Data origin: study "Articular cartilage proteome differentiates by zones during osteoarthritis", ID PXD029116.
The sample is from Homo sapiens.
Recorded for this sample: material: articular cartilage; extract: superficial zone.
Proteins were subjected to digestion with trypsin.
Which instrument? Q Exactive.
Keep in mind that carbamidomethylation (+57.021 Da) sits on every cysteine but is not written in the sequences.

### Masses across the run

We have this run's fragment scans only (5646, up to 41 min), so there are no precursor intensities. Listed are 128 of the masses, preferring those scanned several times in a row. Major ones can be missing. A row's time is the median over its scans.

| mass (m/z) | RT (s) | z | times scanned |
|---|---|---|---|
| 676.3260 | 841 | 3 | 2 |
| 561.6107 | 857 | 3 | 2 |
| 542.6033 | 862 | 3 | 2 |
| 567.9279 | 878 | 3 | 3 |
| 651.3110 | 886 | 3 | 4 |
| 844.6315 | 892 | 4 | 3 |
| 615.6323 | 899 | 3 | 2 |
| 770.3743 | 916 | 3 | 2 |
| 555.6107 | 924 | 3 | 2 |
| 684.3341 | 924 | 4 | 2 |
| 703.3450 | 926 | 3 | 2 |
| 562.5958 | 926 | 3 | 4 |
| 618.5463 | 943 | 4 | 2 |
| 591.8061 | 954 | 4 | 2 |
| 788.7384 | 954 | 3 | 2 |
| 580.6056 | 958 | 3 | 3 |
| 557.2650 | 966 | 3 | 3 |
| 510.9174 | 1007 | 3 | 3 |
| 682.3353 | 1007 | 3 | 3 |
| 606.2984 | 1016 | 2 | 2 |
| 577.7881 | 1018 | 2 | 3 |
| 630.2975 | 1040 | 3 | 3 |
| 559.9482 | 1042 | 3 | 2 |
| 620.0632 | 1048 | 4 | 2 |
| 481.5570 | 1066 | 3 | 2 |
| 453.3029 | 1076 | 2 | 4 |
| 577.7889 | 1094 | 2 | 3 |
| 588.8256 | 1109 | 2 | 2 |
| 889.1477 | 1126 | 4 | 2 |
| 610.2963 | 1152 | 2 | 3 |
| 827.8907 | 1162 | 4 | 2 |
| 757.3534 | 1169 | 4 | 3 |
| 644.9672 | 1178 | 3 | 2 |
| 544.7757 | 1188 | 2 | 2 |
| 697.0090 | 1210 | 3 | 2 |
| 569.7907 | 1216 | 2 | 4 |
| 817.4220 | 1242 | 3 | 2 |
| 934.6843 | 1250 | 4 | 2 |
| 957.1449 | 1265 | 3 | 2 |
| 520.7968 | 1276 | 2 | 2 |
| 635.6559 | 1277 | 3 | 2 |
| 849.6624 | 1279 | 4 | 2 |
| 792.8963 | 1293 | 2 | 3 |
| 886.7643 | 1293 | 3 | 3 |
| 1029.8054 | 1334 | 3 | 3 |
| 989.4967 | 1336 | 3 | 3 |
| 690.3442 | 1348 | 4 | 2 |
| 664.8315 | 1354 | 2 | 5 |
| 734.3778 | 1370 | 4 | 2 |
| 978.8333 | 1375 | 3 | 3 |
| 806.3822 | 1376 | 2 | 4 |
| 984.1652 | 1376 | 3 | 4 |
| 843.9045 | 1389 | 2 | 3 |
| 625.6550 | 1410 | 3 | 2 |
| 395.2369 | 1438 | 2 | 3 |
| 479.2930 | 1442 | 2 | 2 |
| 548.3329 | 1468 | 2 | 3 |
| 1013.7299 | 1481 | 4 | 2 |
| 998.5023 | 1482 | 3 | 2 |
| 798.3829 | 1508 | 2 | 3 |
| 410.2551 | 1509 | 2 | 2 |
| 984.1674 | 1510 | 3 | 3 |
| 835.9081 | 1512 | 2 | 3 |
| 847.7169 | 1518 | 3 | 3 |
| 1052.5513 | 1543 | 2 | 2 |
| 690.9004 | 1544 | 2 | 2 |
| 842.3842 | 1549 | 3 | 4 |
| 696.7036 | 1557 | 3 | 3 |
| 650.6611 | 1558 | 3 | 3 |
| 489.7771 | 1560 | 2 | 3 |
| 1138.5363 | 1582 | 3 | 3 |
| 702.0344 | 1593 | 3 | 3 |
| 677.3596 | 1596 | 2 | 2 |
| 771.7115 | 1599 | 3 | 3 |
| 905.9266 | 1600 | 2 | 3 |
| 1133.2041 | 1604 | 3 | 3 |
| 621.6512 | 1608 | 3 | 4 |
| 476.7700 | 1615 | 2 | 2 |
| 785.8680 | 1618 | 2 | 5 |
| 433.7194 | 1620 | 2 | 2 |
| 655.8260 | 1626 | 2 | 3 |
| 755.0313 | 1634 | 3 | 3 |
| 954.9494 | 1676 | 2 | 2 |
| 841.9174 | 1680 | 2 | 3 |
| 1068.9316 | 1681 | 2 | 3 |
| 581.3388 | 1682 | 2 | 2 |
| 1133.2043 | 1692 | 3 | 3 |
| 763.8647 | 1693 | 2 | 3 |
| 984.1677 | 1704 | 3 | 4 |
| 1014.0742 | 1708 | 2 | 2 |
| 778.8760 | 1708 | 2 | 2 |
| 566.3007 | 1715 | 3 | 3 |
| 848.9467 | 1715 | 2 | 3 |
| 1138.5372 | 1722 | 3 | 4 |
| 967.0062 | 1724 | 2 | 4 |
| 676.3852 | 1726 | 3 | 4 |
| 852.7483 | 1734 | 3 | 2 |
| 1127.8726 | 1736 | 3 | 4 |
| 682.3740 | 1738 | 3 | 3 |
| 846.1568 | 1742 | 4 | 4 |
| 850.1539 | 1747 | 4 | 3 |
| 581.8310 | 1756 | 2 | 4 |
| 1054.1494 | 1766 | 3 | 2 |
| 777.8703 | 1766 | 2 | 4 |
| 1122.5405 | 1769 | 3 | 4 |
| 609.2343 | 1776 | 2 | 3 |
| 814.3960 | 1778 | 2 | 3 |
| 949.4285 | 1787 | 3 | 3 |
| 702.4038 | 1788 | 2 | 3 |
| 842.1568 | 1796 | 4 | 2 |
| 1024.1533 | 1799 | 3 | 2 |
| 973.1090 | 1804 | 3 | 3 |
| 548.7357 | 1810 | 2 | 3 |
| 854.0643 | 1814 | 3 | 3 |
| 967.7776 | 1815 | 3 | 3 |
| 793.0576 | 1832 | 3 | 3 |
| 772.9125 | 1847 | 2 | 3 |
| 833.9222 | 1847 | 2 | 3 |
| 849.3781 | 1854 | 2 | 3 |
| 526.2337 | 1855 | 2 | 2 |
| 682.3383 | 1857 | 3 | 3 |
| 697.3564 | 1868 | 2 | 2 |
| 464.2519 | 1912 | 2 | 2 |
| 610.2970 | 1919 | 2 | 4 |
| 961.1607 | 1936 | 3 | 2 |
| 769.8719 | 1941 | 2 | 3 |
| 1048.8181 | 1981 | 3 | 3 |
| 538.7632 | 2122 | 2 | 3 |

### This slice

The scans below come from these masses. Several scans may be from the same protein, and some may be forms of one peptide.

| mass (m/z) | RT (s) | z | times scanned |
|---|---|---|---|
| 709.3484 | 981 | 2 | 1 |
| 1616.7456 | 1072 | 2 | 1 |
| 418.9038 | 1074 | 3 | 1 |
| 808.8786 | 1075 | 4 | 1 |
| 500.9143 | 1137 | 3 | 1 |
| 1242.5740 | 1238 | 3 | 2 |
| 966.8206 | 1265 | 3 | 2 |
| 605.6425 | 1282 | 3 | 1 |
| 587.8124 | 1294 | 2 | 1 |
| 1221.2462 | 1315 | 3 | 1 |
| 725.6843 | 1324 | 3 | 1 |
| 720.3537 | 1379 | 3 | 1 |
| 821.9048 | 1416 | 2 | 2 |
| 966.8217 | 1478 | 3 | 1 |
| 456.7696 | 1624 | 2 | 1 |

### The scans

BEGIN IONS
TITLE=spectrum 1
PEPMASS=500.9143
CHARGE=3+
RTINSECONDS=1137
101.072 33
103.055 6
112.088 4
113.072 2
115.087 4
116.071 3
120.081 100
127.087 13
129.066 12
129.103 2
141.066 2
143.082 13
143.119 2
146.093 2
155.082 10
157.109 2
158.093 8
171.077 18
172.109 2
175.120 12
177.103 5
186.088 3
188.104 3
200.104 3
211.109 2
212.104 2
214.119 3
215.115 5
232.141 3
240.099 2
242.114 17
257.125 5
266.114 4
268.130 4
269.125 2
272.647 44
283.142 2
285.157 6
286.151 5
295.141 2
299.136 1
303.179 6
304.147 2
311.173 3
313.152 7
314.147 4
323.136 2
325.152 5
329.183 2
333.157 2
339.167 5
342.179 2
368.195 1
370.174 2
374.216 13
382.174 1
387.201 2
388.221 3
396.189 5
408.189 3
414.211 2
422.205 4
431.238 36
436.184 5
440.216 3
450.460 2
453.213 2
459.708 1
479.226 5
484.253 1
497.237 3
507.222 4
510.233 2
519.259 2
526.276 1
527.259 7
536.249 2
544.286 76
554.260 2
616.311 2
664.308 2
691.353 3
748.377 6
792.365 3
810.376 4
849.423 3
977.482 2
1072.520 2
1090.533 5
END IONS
Peak annotations: 175.120 y1 +R, 232.141 y2 +G, 303.179 y3 +A, 374.216 y4 +A, 431.238 y5 +G, 544.286 y6 +P(ox), 272.647 y6²⁺, 691.353 y7 +F, 748.377 y8 +G, 849.423 y9 +T, 977.482 y11 +GA, 1090.533 y12 +P(ox), 129.066 b2 +GA, 257.125 b3 +Q, 314.147 b4 +G, 810.376 b10, 157.109 y1-H2O, 158.093 y1-NH3, 215.115 y2-NH3, 286.151 y3-NH3, 414.211 y5-NH3, 527.259 y6-NH3, 1072.520 y12-H2O, 240.099 b3-NH3, 507.222 b6-NH3, 792.365 b10-H2O, 101.072 a2, 115.087 internal AA-CO, 127.087 internal GP-CO, 143.082 internal AA, 155.082 internal GP, 171.077 internal P(ox)G, 172.109 internal AQ-CO, 186.088 internal QG, 200.104 internal AQ, 211.109 internal PP(ox), 242.114 internal P(ox)GA, 268.130 internal GPP(ox), 283.142 internal QGP, 313.152 internal P(ox)GAA, 325.152 internal GPP(ox)G, 339.167 internal PP(ox)GA, 370.174 internal P(ox)GAAG, 396.189 internal QGPP(ox), 440.216 internal PP(ox)GAT, 497.237 internal PP(ox)GATG, 112.088 immonium R-NH3, 120.081 immonium F
Candidate: GAQGPP(ox)GATGFP(ox)GAAGR
Assignment confidence: 75%
Lower-ranked matches: nothing close

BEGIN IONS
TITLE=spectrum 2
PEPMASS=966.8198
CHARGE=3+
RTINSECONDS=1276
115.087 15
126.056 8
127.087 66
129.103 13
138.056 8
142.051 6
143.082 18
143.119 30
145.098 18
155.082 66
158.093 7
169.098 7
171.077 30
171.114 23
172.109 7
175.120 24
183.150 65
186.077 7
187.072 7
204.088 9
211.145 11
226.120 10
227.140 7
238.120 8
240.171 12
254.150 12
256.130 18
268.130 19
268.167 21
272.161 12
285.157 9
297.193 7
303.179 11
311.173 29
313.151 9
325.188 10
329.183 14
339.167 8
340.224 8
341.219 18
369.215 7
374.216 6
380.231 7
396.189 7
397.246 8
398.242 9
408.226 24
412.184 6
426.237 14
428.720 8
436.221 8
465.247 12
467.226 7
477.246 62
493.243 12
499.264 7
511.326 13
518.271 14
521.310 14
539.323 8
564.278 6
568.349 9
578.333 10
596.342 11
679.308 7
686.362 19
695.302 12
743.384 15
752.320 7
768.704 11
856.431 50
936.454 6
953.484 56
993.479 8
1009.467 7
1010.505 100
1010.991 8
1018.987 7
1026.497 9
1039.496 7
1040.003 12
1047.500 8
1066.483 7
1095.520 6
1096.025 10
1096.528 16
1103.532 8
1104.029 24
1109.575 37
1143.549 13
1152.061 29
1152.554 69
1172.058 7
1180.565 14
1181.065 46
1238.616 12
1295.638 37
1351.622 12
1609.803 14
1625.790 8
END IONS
Peak annotations: 175.120 y1 +R, 303.179 y3 +GA, 374.216 y4 +A, 518.271 y6 +GS, 686.362 y8 +PA, 743.384 y9 +G, 856.431 y10 +P(ox), 428.720 y10²⁺, 953.484 y11 +P, 477.246 y11²⁺, 1010.505 y12 +G, 1109.575 y13 +V, 1238.616 y14 +E, 1295.638 y15 +G, 1609.803 y18 +GEK, 1103.532 y25²⁺, 1152.061 y26²⁺ +P, 1180.565 y27²⁺ +G, 171.114 b2 +GL, 272.161 b3 +T, 329.183 b4 +G, 426.237 b5 +P, 539.323 b6 +I, 596.342 b7 +G, 158.093 y1-NH3, 936.454 y11-NH3, 993.479 y12-NH3, 1143.549 y26-NH3²⁺, 1172.058 y27-NH3²⁺, 254.150 b3-H2O, 311.173 b4-H2O, 408.226 b5-H2O, 521.310 b6-H2O, 578.333 b7-H2O, 143.119 a2, 398.242 a5, 511.326 a6, 568.349 a7, 127.087 internal GP-CO, 143.082 internal P(ox)G-CO, 155.082 internal GP, 169.098 internal PA, 171.077 internal P(ox)G, 183.150 internal PI-CO, 187.072 internal GE, 211.145 internal PI, 226.120 internal GPA, 238.120 internal TGP-H2O, 256.130 internal TGP, 268.130 internal GPP(ox), 268.167 internal GPI, 313.151 internal P(ox)AGA, 325.188 internal GPIG, 339.167 internal P(ox)GPA, 369.215 internal LTGP, 396.189 internal P(ox)GPAG, 412.184 internal P(ox)GP(ox)AG, 436.221 internal PP(ox)GPA, 493.243 internal PP(ox)GPAG, 1152.554 y26²⁺+i
Candidate: GLTGPIGPP(ox)GP(ox)AGANGEKGEVGPP(ox)GPAGSAGAR
Assignment confidence: 55%
Lower-ranked matches: GLTGPIGP(ox)P(ox)GPAGANGEKGEVGPP(ox)GPAGSAGAR (15%)

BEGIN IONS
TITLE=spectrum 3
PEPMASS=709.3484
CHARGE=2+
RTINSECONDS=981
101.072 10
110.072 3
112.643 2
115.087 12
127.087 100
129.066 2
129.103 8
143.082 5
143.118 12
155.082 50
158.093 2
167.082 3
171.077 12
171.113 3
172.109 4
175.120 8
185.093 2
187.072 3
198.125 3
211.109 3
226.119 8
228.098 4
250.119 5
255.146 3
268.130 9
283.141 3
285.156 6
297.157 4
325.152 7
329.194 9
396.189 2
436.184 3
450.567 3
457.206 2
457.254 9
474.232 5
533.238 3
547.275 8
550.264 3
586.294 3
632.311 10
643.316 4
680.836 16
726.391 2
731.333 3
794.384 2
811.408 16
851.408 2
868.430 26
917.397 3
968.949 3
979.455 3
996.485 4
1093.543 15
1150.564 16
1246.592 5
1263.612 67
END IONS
Peak annotations: 175.120 y1 +R, 329.194 y3 +GP, 457.254 y4 +Q, 586.294 y5 +E, 643.316 y6 +G, 811.408 y8 +PA, 868.430 y9 +G, 996.485 y10 +Q, 1093.543 y11 +P, 547.275 y11²⁺, 1150.564 y12 +G, 1263.612 y13 +P(ox), 632.311 y13²⁺, 680.836 y14²⁺ +P, 155.082 b2 +GP, 268.130 b3 +P(ox), 325.152 b4 +G, 550.264 b6 +PQ, 158.093 y1-NH3, 255.146 y2-NH3, 794.384 y8-NH3, 851.408 y9-NH3, 979.455 y10-NH3, 1246.592 y13-NH3, 250.119 b3-H2O, 533.238 b6-NH3, 127.087 a2, 297.157 a4, 129.066 internal AG, 143.082 internal P(ox)G-CO, 171.077 internal P(ox)G, 187.072 internal GE, 198.125 internal PQ-CO, 211.109 internal PP(ox), 226.119 internal PQ, 283.141 internal GPQ, 396.189 internal P(ox)GPQ, 101.072 immonium Q
Candidate: GPP(ox)GPQGPAGEQGPR
Assignment confidence: 90%
Lower-ranked matches: nothing close

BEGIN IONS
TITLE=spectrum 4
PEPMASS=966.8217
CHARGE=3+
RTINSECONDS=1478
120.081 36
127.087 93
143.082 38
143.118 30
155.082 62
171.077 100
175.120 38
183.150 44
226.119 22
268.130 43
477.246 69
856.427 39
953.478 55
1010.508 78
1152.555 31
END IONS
Peak annotations: 175.120 y1 +R, 856.427 y10, 953.478 y11 +P, 477.246 y11²⁺, 1010.508 y12 +G, 143.118 a2, 226.119 internal GPA, 268.130 internal GPP(ox)
Candidate: GLTGPIGPP(ox)GP(ox)AGANGEKGEVGPP(ox)GPAGSAGAR
Assignment confidence: 10%
Lower-ranked matches: GLTGPIGP(ox)P(ox)GPAGANGEKGEVGPP(ox)GPAGSAGAR (10%); GLTGP(ox)IGPP(ox)GPAGANGEKGEVGPP(ox)GPAGSAGAR (10%)

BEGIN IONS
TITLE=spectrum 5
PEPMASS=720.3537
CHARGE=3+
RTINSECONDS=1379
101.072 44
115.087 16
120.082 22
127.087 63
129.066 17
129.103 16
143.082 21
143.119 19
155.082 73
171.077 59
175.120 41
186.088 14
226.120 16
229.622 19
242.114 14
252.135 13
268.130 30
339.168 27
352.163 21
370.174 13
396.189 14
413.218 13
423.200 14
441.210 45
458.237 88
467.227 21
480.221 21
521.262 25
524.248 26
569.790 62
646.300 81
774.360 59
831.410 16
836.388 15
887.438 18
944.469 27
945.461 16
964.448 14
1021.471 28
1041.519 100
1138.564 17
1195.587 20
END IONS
Peak annotations: 175.120 y1 +R, 458.237 y4 +PGE, 229.622 y4²⁺, 646.300 y6 +GM, 774.360 y7 +Q, 887.438 y8 +L, 944.469 y9 +G, 1041.519 y10 +P, 521.262 y10²⁺, 1138.564 y11 +P, 569.790 y11²⁺, 1195.587 y12 +G, 831.410 y17²⁺, 129.066 b2 +GA, 370.174 b5 +SGP, 441.210 b6 +A, 836.388 b11, 964.448 b12 +Q, 1021.471 b13 +G, 352.163 b5-H2O, 423.200 b6-H2O, 480.221 b7-H2O, 101.072 a2, 413.218 a6, 127.087 internal GP-CO, 143.082 internal P(ox)G-CO, 155.082 internal GP, 171.077 internal P(ox)G, 186.088 internal QG, 226.120 internal GPA, 242.114 internal SGP, 252.135 internal GPP, 268.130 internal GPP(ox), 339.168 internal AGPP(ox), 467.227 internal PP(ox)GAQ, 524.248 internal PP(ox)GAQG
Candidate: GASGPAGPP(ox)GAQGPPGLQGMPGER
Assignment confidence: 70%
Lower-ranked matches: nothing close

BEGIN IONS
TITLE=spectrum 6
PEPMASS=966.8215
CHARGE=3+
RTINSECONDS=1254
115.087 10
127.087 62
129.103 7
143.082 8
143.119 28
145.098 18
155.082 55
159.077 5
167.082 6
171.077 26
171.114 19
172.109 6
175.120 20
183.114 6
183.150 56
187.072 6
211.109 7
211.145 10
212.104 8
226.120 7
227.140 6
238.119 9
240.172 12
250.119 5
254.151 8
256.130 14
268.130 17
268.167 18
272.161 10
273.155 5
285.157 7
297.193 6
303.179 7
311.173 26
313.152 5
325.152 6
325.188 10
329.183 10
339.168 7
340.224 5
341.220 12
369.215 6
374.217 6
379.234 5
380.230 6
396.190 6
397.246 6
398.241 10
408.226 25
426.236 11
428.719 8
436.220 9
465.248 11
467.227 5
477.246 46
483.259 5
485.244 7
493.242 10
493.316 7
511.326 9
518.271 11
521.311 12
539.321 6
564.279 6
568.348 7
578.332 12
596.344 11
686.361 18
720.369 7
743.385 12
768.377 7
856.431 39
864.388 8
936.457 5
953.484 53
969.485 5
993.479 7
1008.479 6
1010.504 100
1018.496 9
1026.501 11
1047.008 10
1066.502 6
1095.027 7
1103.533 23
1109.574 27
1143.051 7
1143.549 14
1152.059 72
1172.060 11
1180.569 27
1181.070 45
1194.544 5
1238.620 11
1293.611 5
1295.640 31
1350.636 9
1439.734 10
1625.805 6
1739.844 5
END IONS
Peak annotations: 175.120 y1 +R, 303.179 y3 +GA, 374.217 y4 +A, 518.271 y6 +GS, 686.361 y8 +PA, 743.385 y9 +G, 856.431 y10 +P(ox), 428.719 y10²⁺, 953.484 y11 +P, 477.246 y11²⁺, 1010.504 y12 +G, 1109.574 y13 +V, 1238.620 y14 +E, 1295.640 y15 +G, 1018.496 y23²⁺, 1047.008 y24²⁺ +G, 1103.533 y25²⁺ +P(ox), 1152.059 y26²⁺ +P, 1180.569 y27²⁺ +G, 171.114 b2 +GL, 272.161 b3 +T, 329.183 b4 +G, 426.236 b5 +P, 539.321 b6 +I, 596.344 b7 +G, 936.457 y11-NH3, 993.479 y12-NH3, 768.377 y17-NH3²⁺, 1095.027 y25-NH3²⁺, 1143.051 y26-H2O²⁺, 1143.549 y26-NH3²⁺, 1172.060 y27-NH3²⁺, 254.151 b3-H2O, 311.173 b4-H2O, 408.226 b5-H2O, 521.311 b6-H2O, 578.332 b7-H2O, 143.119 a2, 398.241 a5, 511.326 a6, 568.348 a7, 127.087 internal GP-CO, 143.082 internal P(ox)G-CO, 155.082 internal GP, 159.077 internal TG, 171.077 internal P(ox)G, 183.114 internal PP(ox)-CO, 183.150 internal PI-CO, 187.072 internal GE, 211.109 internal PP(ox), 211.145 internal PI, 226.120 internal GPA, 238.119 internal TGP-H2O, 256.130 internal TGP, 268.130 internal GPP(ox), 268.167 internal GPI, 313.152 internal P(ox)AGA, 325.152 internal GPP(ox)G, 325.188 internal GPIG, 339.168 internal P(ox)GPA, 369.215 internal LTGP, 396.190 internal P(ox)GPAG, 436.220 internal PP(ox)GPA, 493.242 internal PP(ox)GPAG, 1181.070 y27²⁺+i
Candidate: GLTGPIGPP(ox)GP(ox)AGANGEKGEVGPP(ox)GPAGSAGAR
Assignment confidence: 75%
Lower-ranked matches: nothing close

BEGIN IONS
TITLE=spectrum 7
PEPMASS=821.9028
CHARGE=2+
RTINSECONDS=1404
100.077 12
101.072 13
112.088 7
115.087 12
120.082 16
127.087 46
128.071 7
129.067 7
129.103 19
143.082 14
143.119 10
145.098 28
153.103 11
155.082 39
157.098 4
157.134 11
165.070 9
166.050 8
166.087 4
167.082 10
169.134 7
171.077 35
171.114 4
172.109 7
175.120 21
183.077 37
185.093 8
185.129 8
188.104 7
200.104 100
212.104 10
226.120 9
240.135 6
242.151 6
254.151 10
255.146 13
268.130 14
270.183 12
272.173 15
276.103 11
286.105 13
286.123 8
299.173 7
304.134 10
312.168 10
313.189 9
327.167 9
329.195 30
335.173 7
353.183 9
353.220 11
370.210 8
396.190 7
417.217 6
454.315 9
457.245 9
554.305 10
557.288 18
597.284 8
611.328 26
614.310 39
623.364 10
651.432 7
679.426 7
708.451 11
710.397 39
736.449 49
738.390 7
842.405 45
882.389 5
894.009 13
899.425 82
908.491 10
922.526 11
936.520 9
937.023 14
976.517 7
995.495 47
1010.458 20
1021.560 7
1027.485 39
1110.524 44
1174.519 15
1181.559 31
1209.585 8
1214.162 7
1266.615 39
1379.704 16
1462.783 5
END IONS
Peak annotations: 175.120 y1 +R, 272.173 y2 +P, 329.195 y3 +G, 557.288 y5 +PM, 614.310 y6 +G, 842.405 y8 +PM, 899.425 y9 +G, 1027.485 y10 +Q, 1174.519 y11 +M(ox), 200.104 b2 +AQ, 313.189 b3 +L, 370.210 b4 +G, 255.146 y2-NH3, 312.168 y3-NH3, 597.284 y6-NH3, 1010.458 y10-NH3, 1110.524 y11-CH4SO, 1209.585 y12-CH4SO, 1266.615 y13-CH4SO, 1379.704 y14-CH4SO, 183.077 b2-NH3, 353.183 b4-NH3, 172.109 a2, 270.183 internal LGV, 286.123 internal GPM, 299.173 internal QLG, 304.134 internal GVM(ox), 417.217 internal LGVM(ox), 101.072 immonium Q, 112.088 immonium R-NH3
Candidate: AQLGVM(ox)QGPMGPMGPR
Assignment confidence: 99%
Lower-ranked matches: nothing close

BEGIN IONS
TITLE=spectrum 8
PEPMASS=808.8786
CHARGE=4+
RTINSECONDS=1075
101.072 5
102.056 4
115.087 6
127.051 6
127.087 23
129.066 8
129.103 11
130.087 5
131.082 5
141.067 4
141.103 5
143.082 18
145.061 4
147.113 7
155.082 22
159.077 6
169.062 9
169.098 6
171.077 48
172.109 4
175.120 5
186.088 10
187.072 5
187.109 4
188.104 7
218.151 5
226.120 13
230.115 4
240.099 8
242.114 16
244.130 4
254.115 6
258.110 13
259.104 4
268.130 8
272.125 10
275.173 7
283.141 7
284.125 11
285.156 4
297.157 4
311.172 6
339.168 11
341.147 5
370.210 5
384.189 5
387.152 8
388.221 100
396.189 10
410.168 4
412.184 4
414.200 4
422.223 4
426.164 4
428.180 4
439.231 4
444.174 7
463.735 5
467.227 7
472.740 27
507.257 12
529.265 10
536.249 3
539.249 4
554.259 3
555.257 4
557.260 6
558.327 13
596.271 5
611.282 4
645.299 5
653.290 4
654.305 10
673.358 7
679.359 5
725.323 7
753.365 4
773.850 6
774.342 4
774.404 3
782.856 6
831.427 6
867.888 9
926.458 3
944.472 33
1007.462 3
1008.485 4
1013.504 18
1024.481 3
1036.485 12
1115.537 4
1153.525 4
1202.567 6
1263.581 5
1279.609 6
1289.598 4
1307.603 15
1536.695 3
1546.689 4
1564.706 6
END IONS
Peak annotations: 147.113 y1 +K, 218.151 y2 +A, 275.173 y3 +G, 388.221 y4 +P(ox), 558.327 y6 +GI, 673.358 y7 +D, 774.404 y8 +T, 831.427 y9 +G, 944.472 y10 +P(ox), 472.740 y10²⁺, 1115.537 y12 +GN, 1202.567 y13 +S, 155.082 b2 +GP, 284.125 b3 +E, 341.147 b4 +G, 412.184 b5 +A, 1036.485 b11, 1307.603 b14 +P(ox)GT, 654.305 b14²⁺, 1564.706 b17 +P(ox)GS, 782.856 b17²⁺, 867.888 b19²⁺ +P(ox)G, 129.103 y1-H2O, 130.087 y1-NH3, 370.210 y4-H2O, 926.458 y10-H2O, 463.735 y10-H2O²⁺, 1289.598 b14-H2O, 645.299 b14-H2O²⁺, 1546.689 b17-H2O, 773.850 b17-H2O²⁺, 774.342 b17-NH3²⁺, 1007.462 b23-NH3²⁺, 127.087 a2, 384.189 a5, 1008.485 a11, 1279.609 a14, 127.051 internal GS-H2O, 129.066 internal GA, 131.082 internal GT-CO, 141.067 internal GT-H2O, 141.103 internal PA-CO, 143.082 internal P(ox)G-CO, 145.061 internal GS, 159.077 internal GT, 169.062 internal EG-H2O, 169.098 internal PA, 171.077 internal P(ox)G, 186.088 internal QG, 187.072 internal EG, 226.120 internal GPA, 240.099 internal EGA-H2O, 242.114 internal P(ox)GA, 254.115 internal P(ox)GT-H2O, 258.110 internal EGA, 259.104 internal SGN, 268.130 internal P(ox)GP, 272.125 internal P(ox)GT, 283.141 internal QGP, 297.157 internal PAGA, 339.168 internal P(ox)GPA, 387.152 internal P(ox)GTD, 396.189 internal P(ox)GPAG, 428.180 internal P(ox)GSP(ox)G, 444.174 internal P(ox)GTDG, 467.227 internal P(ox)GPAGA, 557.260 internal P(ox)GTDGI, 101.072 immonium Q, 102.056 immonium E
Candidate: GPEGAQGPRGEP(ox)GTP(ox)GSP(ox)GPAGASGNP(ox)GTDGIP(ox)GAK
Assignment confidence: 70%
Lower-ranked matches: nothing close

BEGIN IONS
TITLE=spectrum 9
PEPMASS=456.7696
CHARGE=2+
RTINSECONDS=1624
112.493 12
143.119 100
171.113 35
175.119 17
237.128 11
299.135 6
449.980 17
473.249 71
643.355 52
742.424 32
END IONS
Peak annotations: 175.119 y1 +R, 473.249 y4 +P(ox)GQ, 237.128 y4²⁺, 643.355 y6 +GL, 742.424 y7 +V, 171.113 b2 +GI, 143.119 a2, 299.135 internal P(ox)GQ
Candidate: GIVGLP(ox)GQR
Assignment confidence: 70%
Lower-ranked matches: nothing close

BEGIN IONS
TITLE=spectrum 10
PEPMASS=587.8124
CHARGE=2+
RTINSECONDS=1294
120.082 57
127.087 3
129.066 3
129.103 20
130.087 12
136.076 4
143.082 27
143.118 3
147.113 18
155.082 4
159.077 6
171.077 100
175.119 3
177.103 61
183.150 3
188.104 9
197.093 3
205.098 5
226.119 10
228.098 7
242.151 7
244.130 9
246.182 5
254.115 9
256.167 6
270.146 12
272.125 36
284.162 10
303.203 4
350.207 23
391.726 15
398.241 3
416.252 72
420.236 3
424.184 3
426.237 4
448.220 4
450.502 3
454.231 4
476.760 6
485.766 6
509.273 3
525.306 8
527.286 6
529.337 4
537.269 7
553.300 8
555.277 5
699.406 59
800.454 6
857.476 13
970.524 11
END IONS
Peak annotations: 147.113 y1 +K, 246.182 y2 +V, 303.203 y3 +G, 416.252 y4 +P(ox), 529.337 y5 +L, 699.406 y7 +P(ox)G, 350.207 y7²⁺, 800.454 y8 +T, 857.476 y9 +G, 970.524 y10 +P(ox), 485.766 y10²⁺, 205.098 b2 +GF, 129.103 y1-H2O, 130.087 y1-NH3, 398.241 y4-H2O, 391.726 y8-H2O²⁺, 420.236 y9-H2O²⁺, 476.760 y10-H2O²⁺, 177.103 a2, 143.082 internal P(ox)G-CO, 159.077 internal GT, 171.077 internal P(ox)G, 254.115 internal P(ox)GT-H2O, 270.146 internal P(ox)GV, 272.125 internal P(ox)GT, 284.162 internal P(ox)GL, 454.231 internal P(ox)GLP(ox)G, 553.300 internal P(ox)GLP(ox)GV, 555.277 internal P(ox)GTP(ox)GL, 120.082 immonium F
Candidate: GFP(ox)GTP(ox)GLP(ox)GVK
Assignment confidence: 75%
Lower-ranked matches: nothing close

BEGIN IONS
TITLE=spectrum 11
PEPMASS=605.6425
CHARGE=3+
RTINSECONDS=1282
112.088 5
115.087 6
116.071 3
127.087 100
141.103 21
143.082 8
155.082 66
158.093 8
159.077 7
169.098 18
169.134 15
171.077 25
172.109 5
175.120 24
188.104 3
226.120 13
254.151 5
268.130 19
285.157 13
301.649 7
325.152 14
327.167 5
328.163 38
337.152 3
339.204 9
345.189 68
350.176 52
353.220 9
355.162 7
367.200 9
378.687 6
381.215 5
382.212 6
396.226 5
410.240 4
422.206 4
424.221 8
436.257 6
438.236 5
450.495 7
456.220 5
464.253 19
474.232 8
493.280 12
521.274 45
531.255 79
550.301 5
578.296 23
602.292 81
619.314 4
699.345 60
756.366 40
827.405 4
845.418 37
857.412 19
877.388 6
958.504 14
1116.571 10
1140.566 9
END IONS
Peak annotations: 175.120 y1 +R, 345.189 y3 +P(ox)G, 474.232 y4 +E, 531.255 y5 +G, 602.292 y6 +A, 301.649 y6²⁺, 699.345 y7 +P, 350.176 y7²⁺, 756.366 y8 +G, 378.687 y8²⁺, 857.412 y9 +T, 1140.566 y12 +P(ox)GL, 619.314 y13²⁺ +P, 155.082 b2 +GP, 268.130 b3 +P(ox), 325.152 b4 +G, 422.206 b5 +P, 521.274 b6 +V, 578.296 b7 +G, 845.418 b10 +PP(ox)G, 958.504 b11 +L, 1116.571 b13 +TG, 158.093 y1-NH3, 328.163 y3-NH3, 456.220 y4-H2O, 827.405 b10-H2O, 127.087 a2, 493.280 a6, 550.301 a7, 141.103 internal PA-CO, 143.082 internal P(ox)G-CO, 159.077 internal TG, 169.098 internal PA, 171.077 internal P(ox)G, 226.120 internal GPA, 254.151 internal GPV, 327.167 internal TGPA, 355.162 internal PAGE, 367.200 internal P(ox)GPV, 381.215 internal PP(ox)GL, 424.221 internal P(ox)GPVG, 464.253 internal PP(ox)GPV, 112.088 immonium R-NH3
Candidate: GPP(ox)GPVGPP(ox)GLTGPAGEP(ox)GR
Assignment confidence: 60%
Lower-ranked matches: GP(ox)PGPVGPP(ox)GLTGPAGEP(ox)GR (5%)

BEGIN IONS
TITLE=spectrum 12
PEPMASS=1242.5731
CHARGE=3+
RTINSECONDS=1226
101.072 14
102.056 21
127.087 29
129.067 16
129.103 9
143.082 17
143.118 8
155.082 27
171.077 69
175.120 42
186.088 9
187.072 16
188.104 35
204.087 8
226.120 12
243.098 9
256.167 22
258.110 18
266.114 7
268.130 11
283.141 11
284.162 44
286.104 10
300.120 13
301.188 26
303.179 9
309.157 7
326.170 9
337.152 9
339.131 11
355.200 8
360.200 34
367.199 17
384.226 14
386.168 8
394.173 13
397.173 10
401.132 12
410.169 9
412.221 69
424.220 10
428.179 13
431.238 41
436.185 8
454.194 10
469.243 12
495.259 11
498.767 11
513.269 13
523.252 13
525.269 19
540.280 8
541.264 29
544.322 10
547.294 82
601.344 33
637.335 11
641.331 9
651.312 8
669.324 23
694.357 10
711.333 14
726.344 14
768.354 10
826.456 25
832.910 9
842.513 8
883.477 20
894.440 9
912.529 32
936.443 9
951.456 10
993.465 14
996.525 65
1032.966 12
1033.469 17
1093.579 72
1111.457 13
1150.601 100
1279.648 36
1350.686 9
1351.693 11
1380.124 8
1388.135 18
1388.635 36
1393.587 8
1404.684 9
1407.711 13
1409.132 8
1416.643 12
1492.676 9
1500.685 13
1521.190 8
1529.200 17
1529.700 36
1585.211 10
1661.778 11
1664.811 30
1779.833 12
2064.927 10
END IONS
Peak annotations: 175.120 y1 +R, 303.179 y2 +Q, 360.200 y3 +G, 431.238 y4 +A, 544.322 y5 +L, 601.344 y6 +G, 826.456 y8 +PQ, 883.477 y9 +G, 996.525 y10 +P(ox), 498.767 y10²⁺, 1093.579 y11 +P, 547.294 y11²⁺, 1150.601 y12 +G, 1279.648 y13 +E, 1350.686 y14 +A, 1407.711 y15 +G, 1664.811 y18 +GP(ox)S, 832.910 y18²⁺, 1779.833 y19 +D, 2064.927 y22 +P(ox)GD, 1032.966 y22²⁺, 1388.135 y29²⁺, 1416.643 y30²⁺ +G, 1500.685 y32²⁺ +PA, 1529.200 y33²⁺ +G, 129.067 b2 +AG, 258.110 b3 +E, 428.179 b5 +P(ox)G, 541.264 b6 +L, 669.324 b7 +Q, 726.344 b8 +G, 894.440 b10 +PA, 951.456 b11 +G, 1661.778 b18, 410.169 b5-H2O, 523.252 b6-H2O, 651.312 b7-H2O, 101.072 a2, 513.269 a6, 641.331 a7, 127.087 internal GP-CO, 143.082 internal P(ox)G-CO, 155.082 internal GP, 171.077 internal P(ox)G, 186.088 internal QG, 187.072 internal GE, 226.120 internal PQ, 243.098 internal EP(ox), 268.130 internal GPP(ox), 283.141 internal QGP, 284.162 internal P(ox)GL, 286.104 internal P(ox)GD, 300.120 internal GEP(ox), 397.173 internal PP(ox)GE, 401.132 internal P(ox)GDD, 412.221 internal P(ox)GLQ, 469.243 internal P(ox)GLQG, 525.269 internal PP(ox)GEK, 102.056 immonium E, 1033.469 y22²⁺+i, 1351.693 y14+i, 1388.635 y29²⁺+i, 1529.700 y33²⁺+i
Candidate: AGEP(ox)GLQGPAGPP(ox)GEKGEP(ox)GDDGP(ox)SGAEGPP(ox)GPQGLAGQR
Assignment confidence: 70%
Lower-ranked matches: nothing close

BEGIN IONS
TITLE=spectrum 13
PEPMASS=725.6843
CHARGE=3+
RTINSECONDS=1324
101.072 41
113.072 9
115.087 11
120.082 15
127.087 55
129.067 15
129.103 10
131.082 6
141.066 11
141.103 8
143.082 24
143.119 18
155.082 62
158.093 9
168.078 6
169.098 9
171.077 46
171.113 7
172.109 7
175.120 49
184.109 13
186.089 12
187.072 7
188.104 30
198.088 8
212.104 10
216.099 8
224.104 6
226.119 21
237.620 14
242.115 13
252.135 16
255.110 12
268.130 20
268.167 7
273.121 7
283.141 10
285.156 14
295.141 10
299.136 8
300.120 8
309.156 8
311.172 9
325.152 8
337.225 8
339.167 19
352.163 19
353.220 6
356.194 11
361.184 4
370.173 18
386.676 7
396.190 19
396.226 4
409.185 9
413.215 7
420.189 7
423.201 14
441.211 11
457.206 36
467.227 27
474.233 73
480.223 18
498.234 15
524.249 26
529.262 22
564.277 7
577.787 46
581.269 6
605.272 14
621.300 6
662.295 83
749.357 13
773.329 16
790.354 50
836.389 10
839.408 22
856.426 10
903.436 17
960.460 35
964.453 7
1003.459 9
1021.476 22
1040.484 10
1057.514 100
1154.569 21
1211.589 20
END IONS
Peak annotations: 175.120 y1 +R, 361.184 y3 +GE, 474.233 y4 +P(ox), 237.620 y4²⁺, 605.272 y5 +M, 662.295 y6 +G, 790.354 y7 +Q, 903.436 y8 +L, 960.460 y9 +G, 1057.514 y10 +P, 529.262 y10²⁺, 1154.569 y11 +P, 577.787 y11²⁺, 1211.589 y12 +G, 839.408 y17²⁺, 129.067 b2 +GA, 216.099 b3 +S, 273.121 b4 +G, 370.173 b5 +P, 441.211 b6 +A, 498.234 b7 +G, 836.389 b11, 964.453 b12 +Q, 1021.476 b13 +G, 158.093 y1-NH3, 457.206 y4-NH3, 773.329 y7-NH3, 386.676 y7-H2O²⁺, 1040.484 y10-NH3, 198.088 b3-H2O, 255.110 b4-H2O, 352.163 b5-H2O, 423.201 b6-H2O, 480.223 b7-H2O, 1003.459 b13-H2O, 101.072 a2, 188.104 a3, 413.215 a6, 127.087 internal GP-CO, 141.103 internal PA-CO, 143.082 internal P(ox)G-CO, 143.119 internal GL-CO, 155.082 internal GP, 169.098 internal PA, 171.077 internal P(ox)G, 171.113 internal GL, 186.089 internal QG, 187.072 internal GE, 224.104 internal SGP-H2O, 226.119 internal GPA, 242.115 internal SGP, 252.135 internal GPP, 268.130 internal GPP(ox), 268.167 internal PGL, 283.141 internal QGP, 300.120 internal P(ox)GE, 309.156 internal GPPG, 325.152 internal GPP(ox)G, 339.167 internal AGPP(ox), 356.194 internal GLQG, 396.226 internal PGLQ, 467.227 internal PP(ox)GAQ, 524.249 internal PP(ox)GAQG
Candidate: GASGPAGPP(ox)GAQGPPGLQGMP(ox)GER
Assignment confidence: 70%
Lower-ranked matches: nothing close

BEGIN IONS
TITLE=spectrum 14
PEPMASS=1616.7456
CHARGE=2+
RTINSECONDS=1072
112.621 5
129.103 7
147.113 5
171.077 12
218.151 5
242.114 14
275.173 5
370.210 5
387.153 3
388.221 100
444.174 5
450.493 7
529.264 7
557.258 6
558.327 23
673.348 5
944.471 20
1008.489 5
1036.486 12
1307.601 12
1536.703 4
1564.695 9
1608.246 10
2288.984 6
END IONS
Peak annotations: 147.113 y1 +K, 218.151 y2 +A, 275.173 y3 +G, 388.221 y4 +P(ox), 558.327 y6 +GI, 673.348 y7 +D, 944.471 y10 +P(ox)GT, 1036.486 b11, 1307.601 b14 +P(ox)GT, 1564.695 b17 +P(ox)GS, 129.103 y1-H2O, 370.210 y4-H2O, 1008.489 a11, 1536.703 a17, 1608.246 p-NH3²⁺, 171.077 internal P(ox)G, 242.114 internal P(ox)GA, 387.153 internal P(ox)GTD, 444.174 internal P(ox)GTDG, 557.258 internal P(ox)GTDGI
Candidate: GPEGAQGPRGEP(ox)GTP(ox)GSP(ox)GPAGASGNP(ox)GTDGIP(ox)GAK
Assignment confidence: 35%
Lower-ranked matches: nothing close

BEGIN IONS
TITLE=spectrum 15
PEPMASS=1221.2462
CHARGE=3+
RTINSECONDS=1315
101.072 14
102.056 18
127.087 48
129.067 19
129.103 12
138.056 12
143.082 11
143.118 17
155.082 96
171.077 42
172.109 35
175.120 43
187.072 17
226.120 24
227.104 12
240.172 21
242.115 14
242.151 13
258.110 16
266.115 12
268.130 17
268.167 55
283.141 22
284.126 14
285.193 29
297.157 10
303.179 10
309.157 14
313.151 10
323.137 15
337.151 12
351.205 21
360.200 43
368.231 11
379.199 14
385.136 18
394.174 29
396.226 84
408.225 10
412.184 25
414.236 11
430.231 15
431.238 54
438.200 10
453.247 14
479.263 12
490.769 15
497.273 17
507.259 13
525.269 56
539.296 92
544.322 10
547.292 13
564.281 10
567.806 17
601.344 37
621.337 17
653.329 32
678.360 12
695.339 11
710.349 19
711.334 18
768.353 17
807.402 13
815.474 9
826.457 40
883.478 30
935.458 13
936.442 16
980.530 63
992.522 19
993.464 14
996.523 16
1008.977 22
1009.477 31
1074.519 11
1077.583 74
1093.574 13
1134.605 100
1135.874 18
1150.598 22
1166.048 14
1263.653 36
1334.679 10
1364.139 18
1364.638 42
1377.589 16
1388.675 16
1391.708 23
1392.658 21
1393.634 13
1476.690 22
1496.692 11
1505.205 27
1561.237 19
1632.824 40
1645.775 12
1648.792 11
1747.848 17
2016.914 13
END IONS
Peak annotations: 175.120 y1 +R, 303.179 y2 +Q, 360.200 y3 +G, 431.238 y4 +A, 544.322 y5 +L, 601.344 y6 +G, 826.457 y8 +PQ, 883.478 y9 +G, 980.530 y10 +P, 490.769 y10²⁺, 1077.583 y11 +P, 539.296 y11²⁺, 1134.605 y12 +G, 567.806 y12²⁺, 1263.653 y13 +E, 1334.679 y14 +A, 1391.708 y15 +G, 1632.824 y18 +GPS, 1747.848 y19 +D, 1008.977 y22²⁺ +PGD, 1166.048 y25²⁺ +KGE, 1364.139 y29²⁺, 1392.658 y30²⁺ +G, 1476.690 y32²⁺ +PA, 1505.205 y33²⁺ +G, 129.067 b2 +AG, 258.110 b3 +E, 412.184 b5 +PG, 525.269 b6 +L, 653.329 b7 +Q, 710.349 b8 +G, 807.402 b9 +P, 935.458 b11 +AG, 1645.775 b18, 1496.692 y33-NH3²⁺, 337.151 b4-H2O, 394.174 b5-H2O, 507.259 b6-H2O, 101.072 a2, 497.273 a6, 127.087 internal PG-CO, 143.082 internal P(ox)G-CO, 155.082 internal PG, 171.077 internal P(ox)G, 187.072 internal GE, 226.120 internal PQ, 227.104 internal EP, 242.115 internal GPS, 242.151 internal LQ, 266.115 internal GEP-H2O, 268.130 internal GPP(ox), 268.167 internal PGL, 283.141 internal QGP, 284.126 internal GEP, 309.157 internal GPPG, 313.151 internal PSGA, 385.136 internal PGDD, 396.226 internal PGLQ, 453.247 internal PGLQG, 102.056 immonium E, 1009.477 y22²⁺+i, 1364.638 y29²⁺+i
Candidate: AGEPGLQGPAGPP(ox)GEKGEPGDDGPSGAEGPPGPQGLAGQR
Assignment confidence: 70%
Lower-ranked matches: nothing close

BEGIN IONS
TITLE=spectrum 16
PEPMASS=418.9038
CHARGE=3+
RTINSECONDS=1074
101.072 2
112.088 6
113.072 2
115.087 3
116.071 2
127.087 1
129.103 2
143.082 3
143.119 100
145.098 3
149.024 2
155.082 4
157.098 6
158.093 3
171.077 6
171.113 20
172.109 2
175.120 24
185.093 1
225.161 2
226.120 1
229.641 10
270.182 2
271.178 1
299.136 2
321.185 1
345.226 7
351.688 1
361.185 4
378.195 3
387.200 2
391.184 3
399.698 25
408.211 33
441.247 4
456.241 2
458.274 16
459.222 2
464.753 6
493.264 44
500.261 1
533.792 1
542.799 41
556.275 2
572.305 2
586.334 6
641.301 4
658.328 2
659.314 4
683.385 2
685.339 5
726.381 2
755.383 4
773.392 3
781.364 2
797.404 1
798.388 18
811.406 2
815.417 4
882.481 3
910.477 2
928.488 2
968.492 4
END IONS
Peak annotations: 175.120 y1 +R, 361.185 y3 +GE, 351.688 y6²⁺ +GQR, 815.417 y7 +P(ox), 408.211 y7²⁺, 464.753 y8²⁺ +L, 493.264 y9²⁺ +G, 542.799 y10²⁺ +V, 171.113 b2 +GI, 270.182 b3 +V, 158.093 y1-NH3, 500.261 y4-NH3, 685.339 y6-NH3, 797.404 y7-H2O, 798.388 y7-NH3, 399.698 y7-NH3²⁺, 456.241 y8-NH3²⁺, 968.492 y9-NH3, 533.792 y10-H2O²⁺, 143.119 a2, 129.103 internal VG-CO, 143.082 internal P(ox)G-CO, 157.098 internal VG, 171.077 internal P(ox)G, 299.136 internal P(ox)GQ, 641.301 internal P(ox)GQRGE, 101.072 immonium Q, 112.088 immonium R-NH3
Candidate: GIVGLP(ox)GQRGER
Assignment confidence: 90%
Lower-ranked matches: nothing close

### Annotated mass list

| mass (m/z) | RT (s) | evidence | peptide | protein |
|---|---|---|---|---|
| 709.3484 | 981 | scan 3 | GPP(ox)GPQGPAGEQGPR | COL2A1 |
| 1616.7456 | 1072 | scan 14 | GPEGAQGPRGEP(ox)GTP(ox)GSP(ox)GPAGASGNP(ox)GTDGIP(ox)GAK (only a guess) | COL2A1, if the peptide is right |
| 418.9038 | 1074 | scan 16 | GIVGLP(ox)GQRGER | COL2A1 |
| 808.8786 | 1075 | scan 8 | GPEGAQGPRGEP(ox)GTP(ox)GSP(ox)GPAGASGNP(ox)GTDGIP(ox)GAK (uncertain) | COL2A1, if the peptide is right |
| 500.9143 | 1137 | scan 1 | GAQGPP(ox)GATGFP(ox)GAAGR (uncertain) | COL2A1, if the peptide is right |
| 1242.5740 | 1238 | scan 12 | AGEP(ox)GLQGPAGPP(ox)GEKGEP(ox)GDDGP(ox)SGAEGPP(ox)GPQGLAGQR (uncertain) | COL2A1, if the peptide is right |
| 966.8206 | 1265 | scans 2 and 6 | GLTGPIGPP(ox)GP(ox)AGANGEKGEVGPP(ox)GPAGSAGAR (uncertain) | COL2A1, if the peptide is right |
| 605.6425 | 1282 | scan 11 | GPP(ox)GPVGPP(ox)GLTGPAGEP(ox)GR (uncertain) | COL2A1, if the peptide is right |
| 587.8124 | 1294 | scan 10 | GFP(ox)GTP(ox)GLP(ox)GVK (uncertain) | COL2A1, if the peptide is right |
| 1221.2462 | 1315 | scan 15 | AGEPGLQGPAGPP(ox)GEKGEPGDDGPSGAEGPPGPQGLAGQR (uncertain) | COL2A1, if the peptide is right |
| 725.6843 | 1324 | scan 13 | GASGPAGPP(ox)GAQGPPGLQGMP(ox)GER (uncertain) | COL2A1, if the peptide is right |
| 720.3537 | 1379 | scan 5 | GASGPAGPP(ox)GAQGPPGLQGMPGER (uncertain) | COL2A1, if the peptide is right |
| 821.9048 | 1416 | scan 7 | AQLGVM(ox)QGPMGPMGPR | COL2A1 |
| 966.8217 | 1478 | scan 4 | GLTGPIGPP(ox)GP(ox)AGANGEKGEVGPP(ox)GPAGSAGAR (only a guess) | COL2A1, if the peptide is right |
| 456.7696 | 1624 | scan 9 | GIVGLP(ox)GQR (uncertain) | COL2A1 (or a close relative), if the peptide is right |

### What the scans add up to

- Scans 3, 7 and 16: 3 peptides of Collagen alpha-1(II) chain (COL2A1, P02458). These scans cover residues 120-134, 194-209 and 981-992 of its 1487 residues. Scans 1, 2, 4, 5, 6, 8, 9, 10, 11, 12, 13, 14 and 15 may belong here too.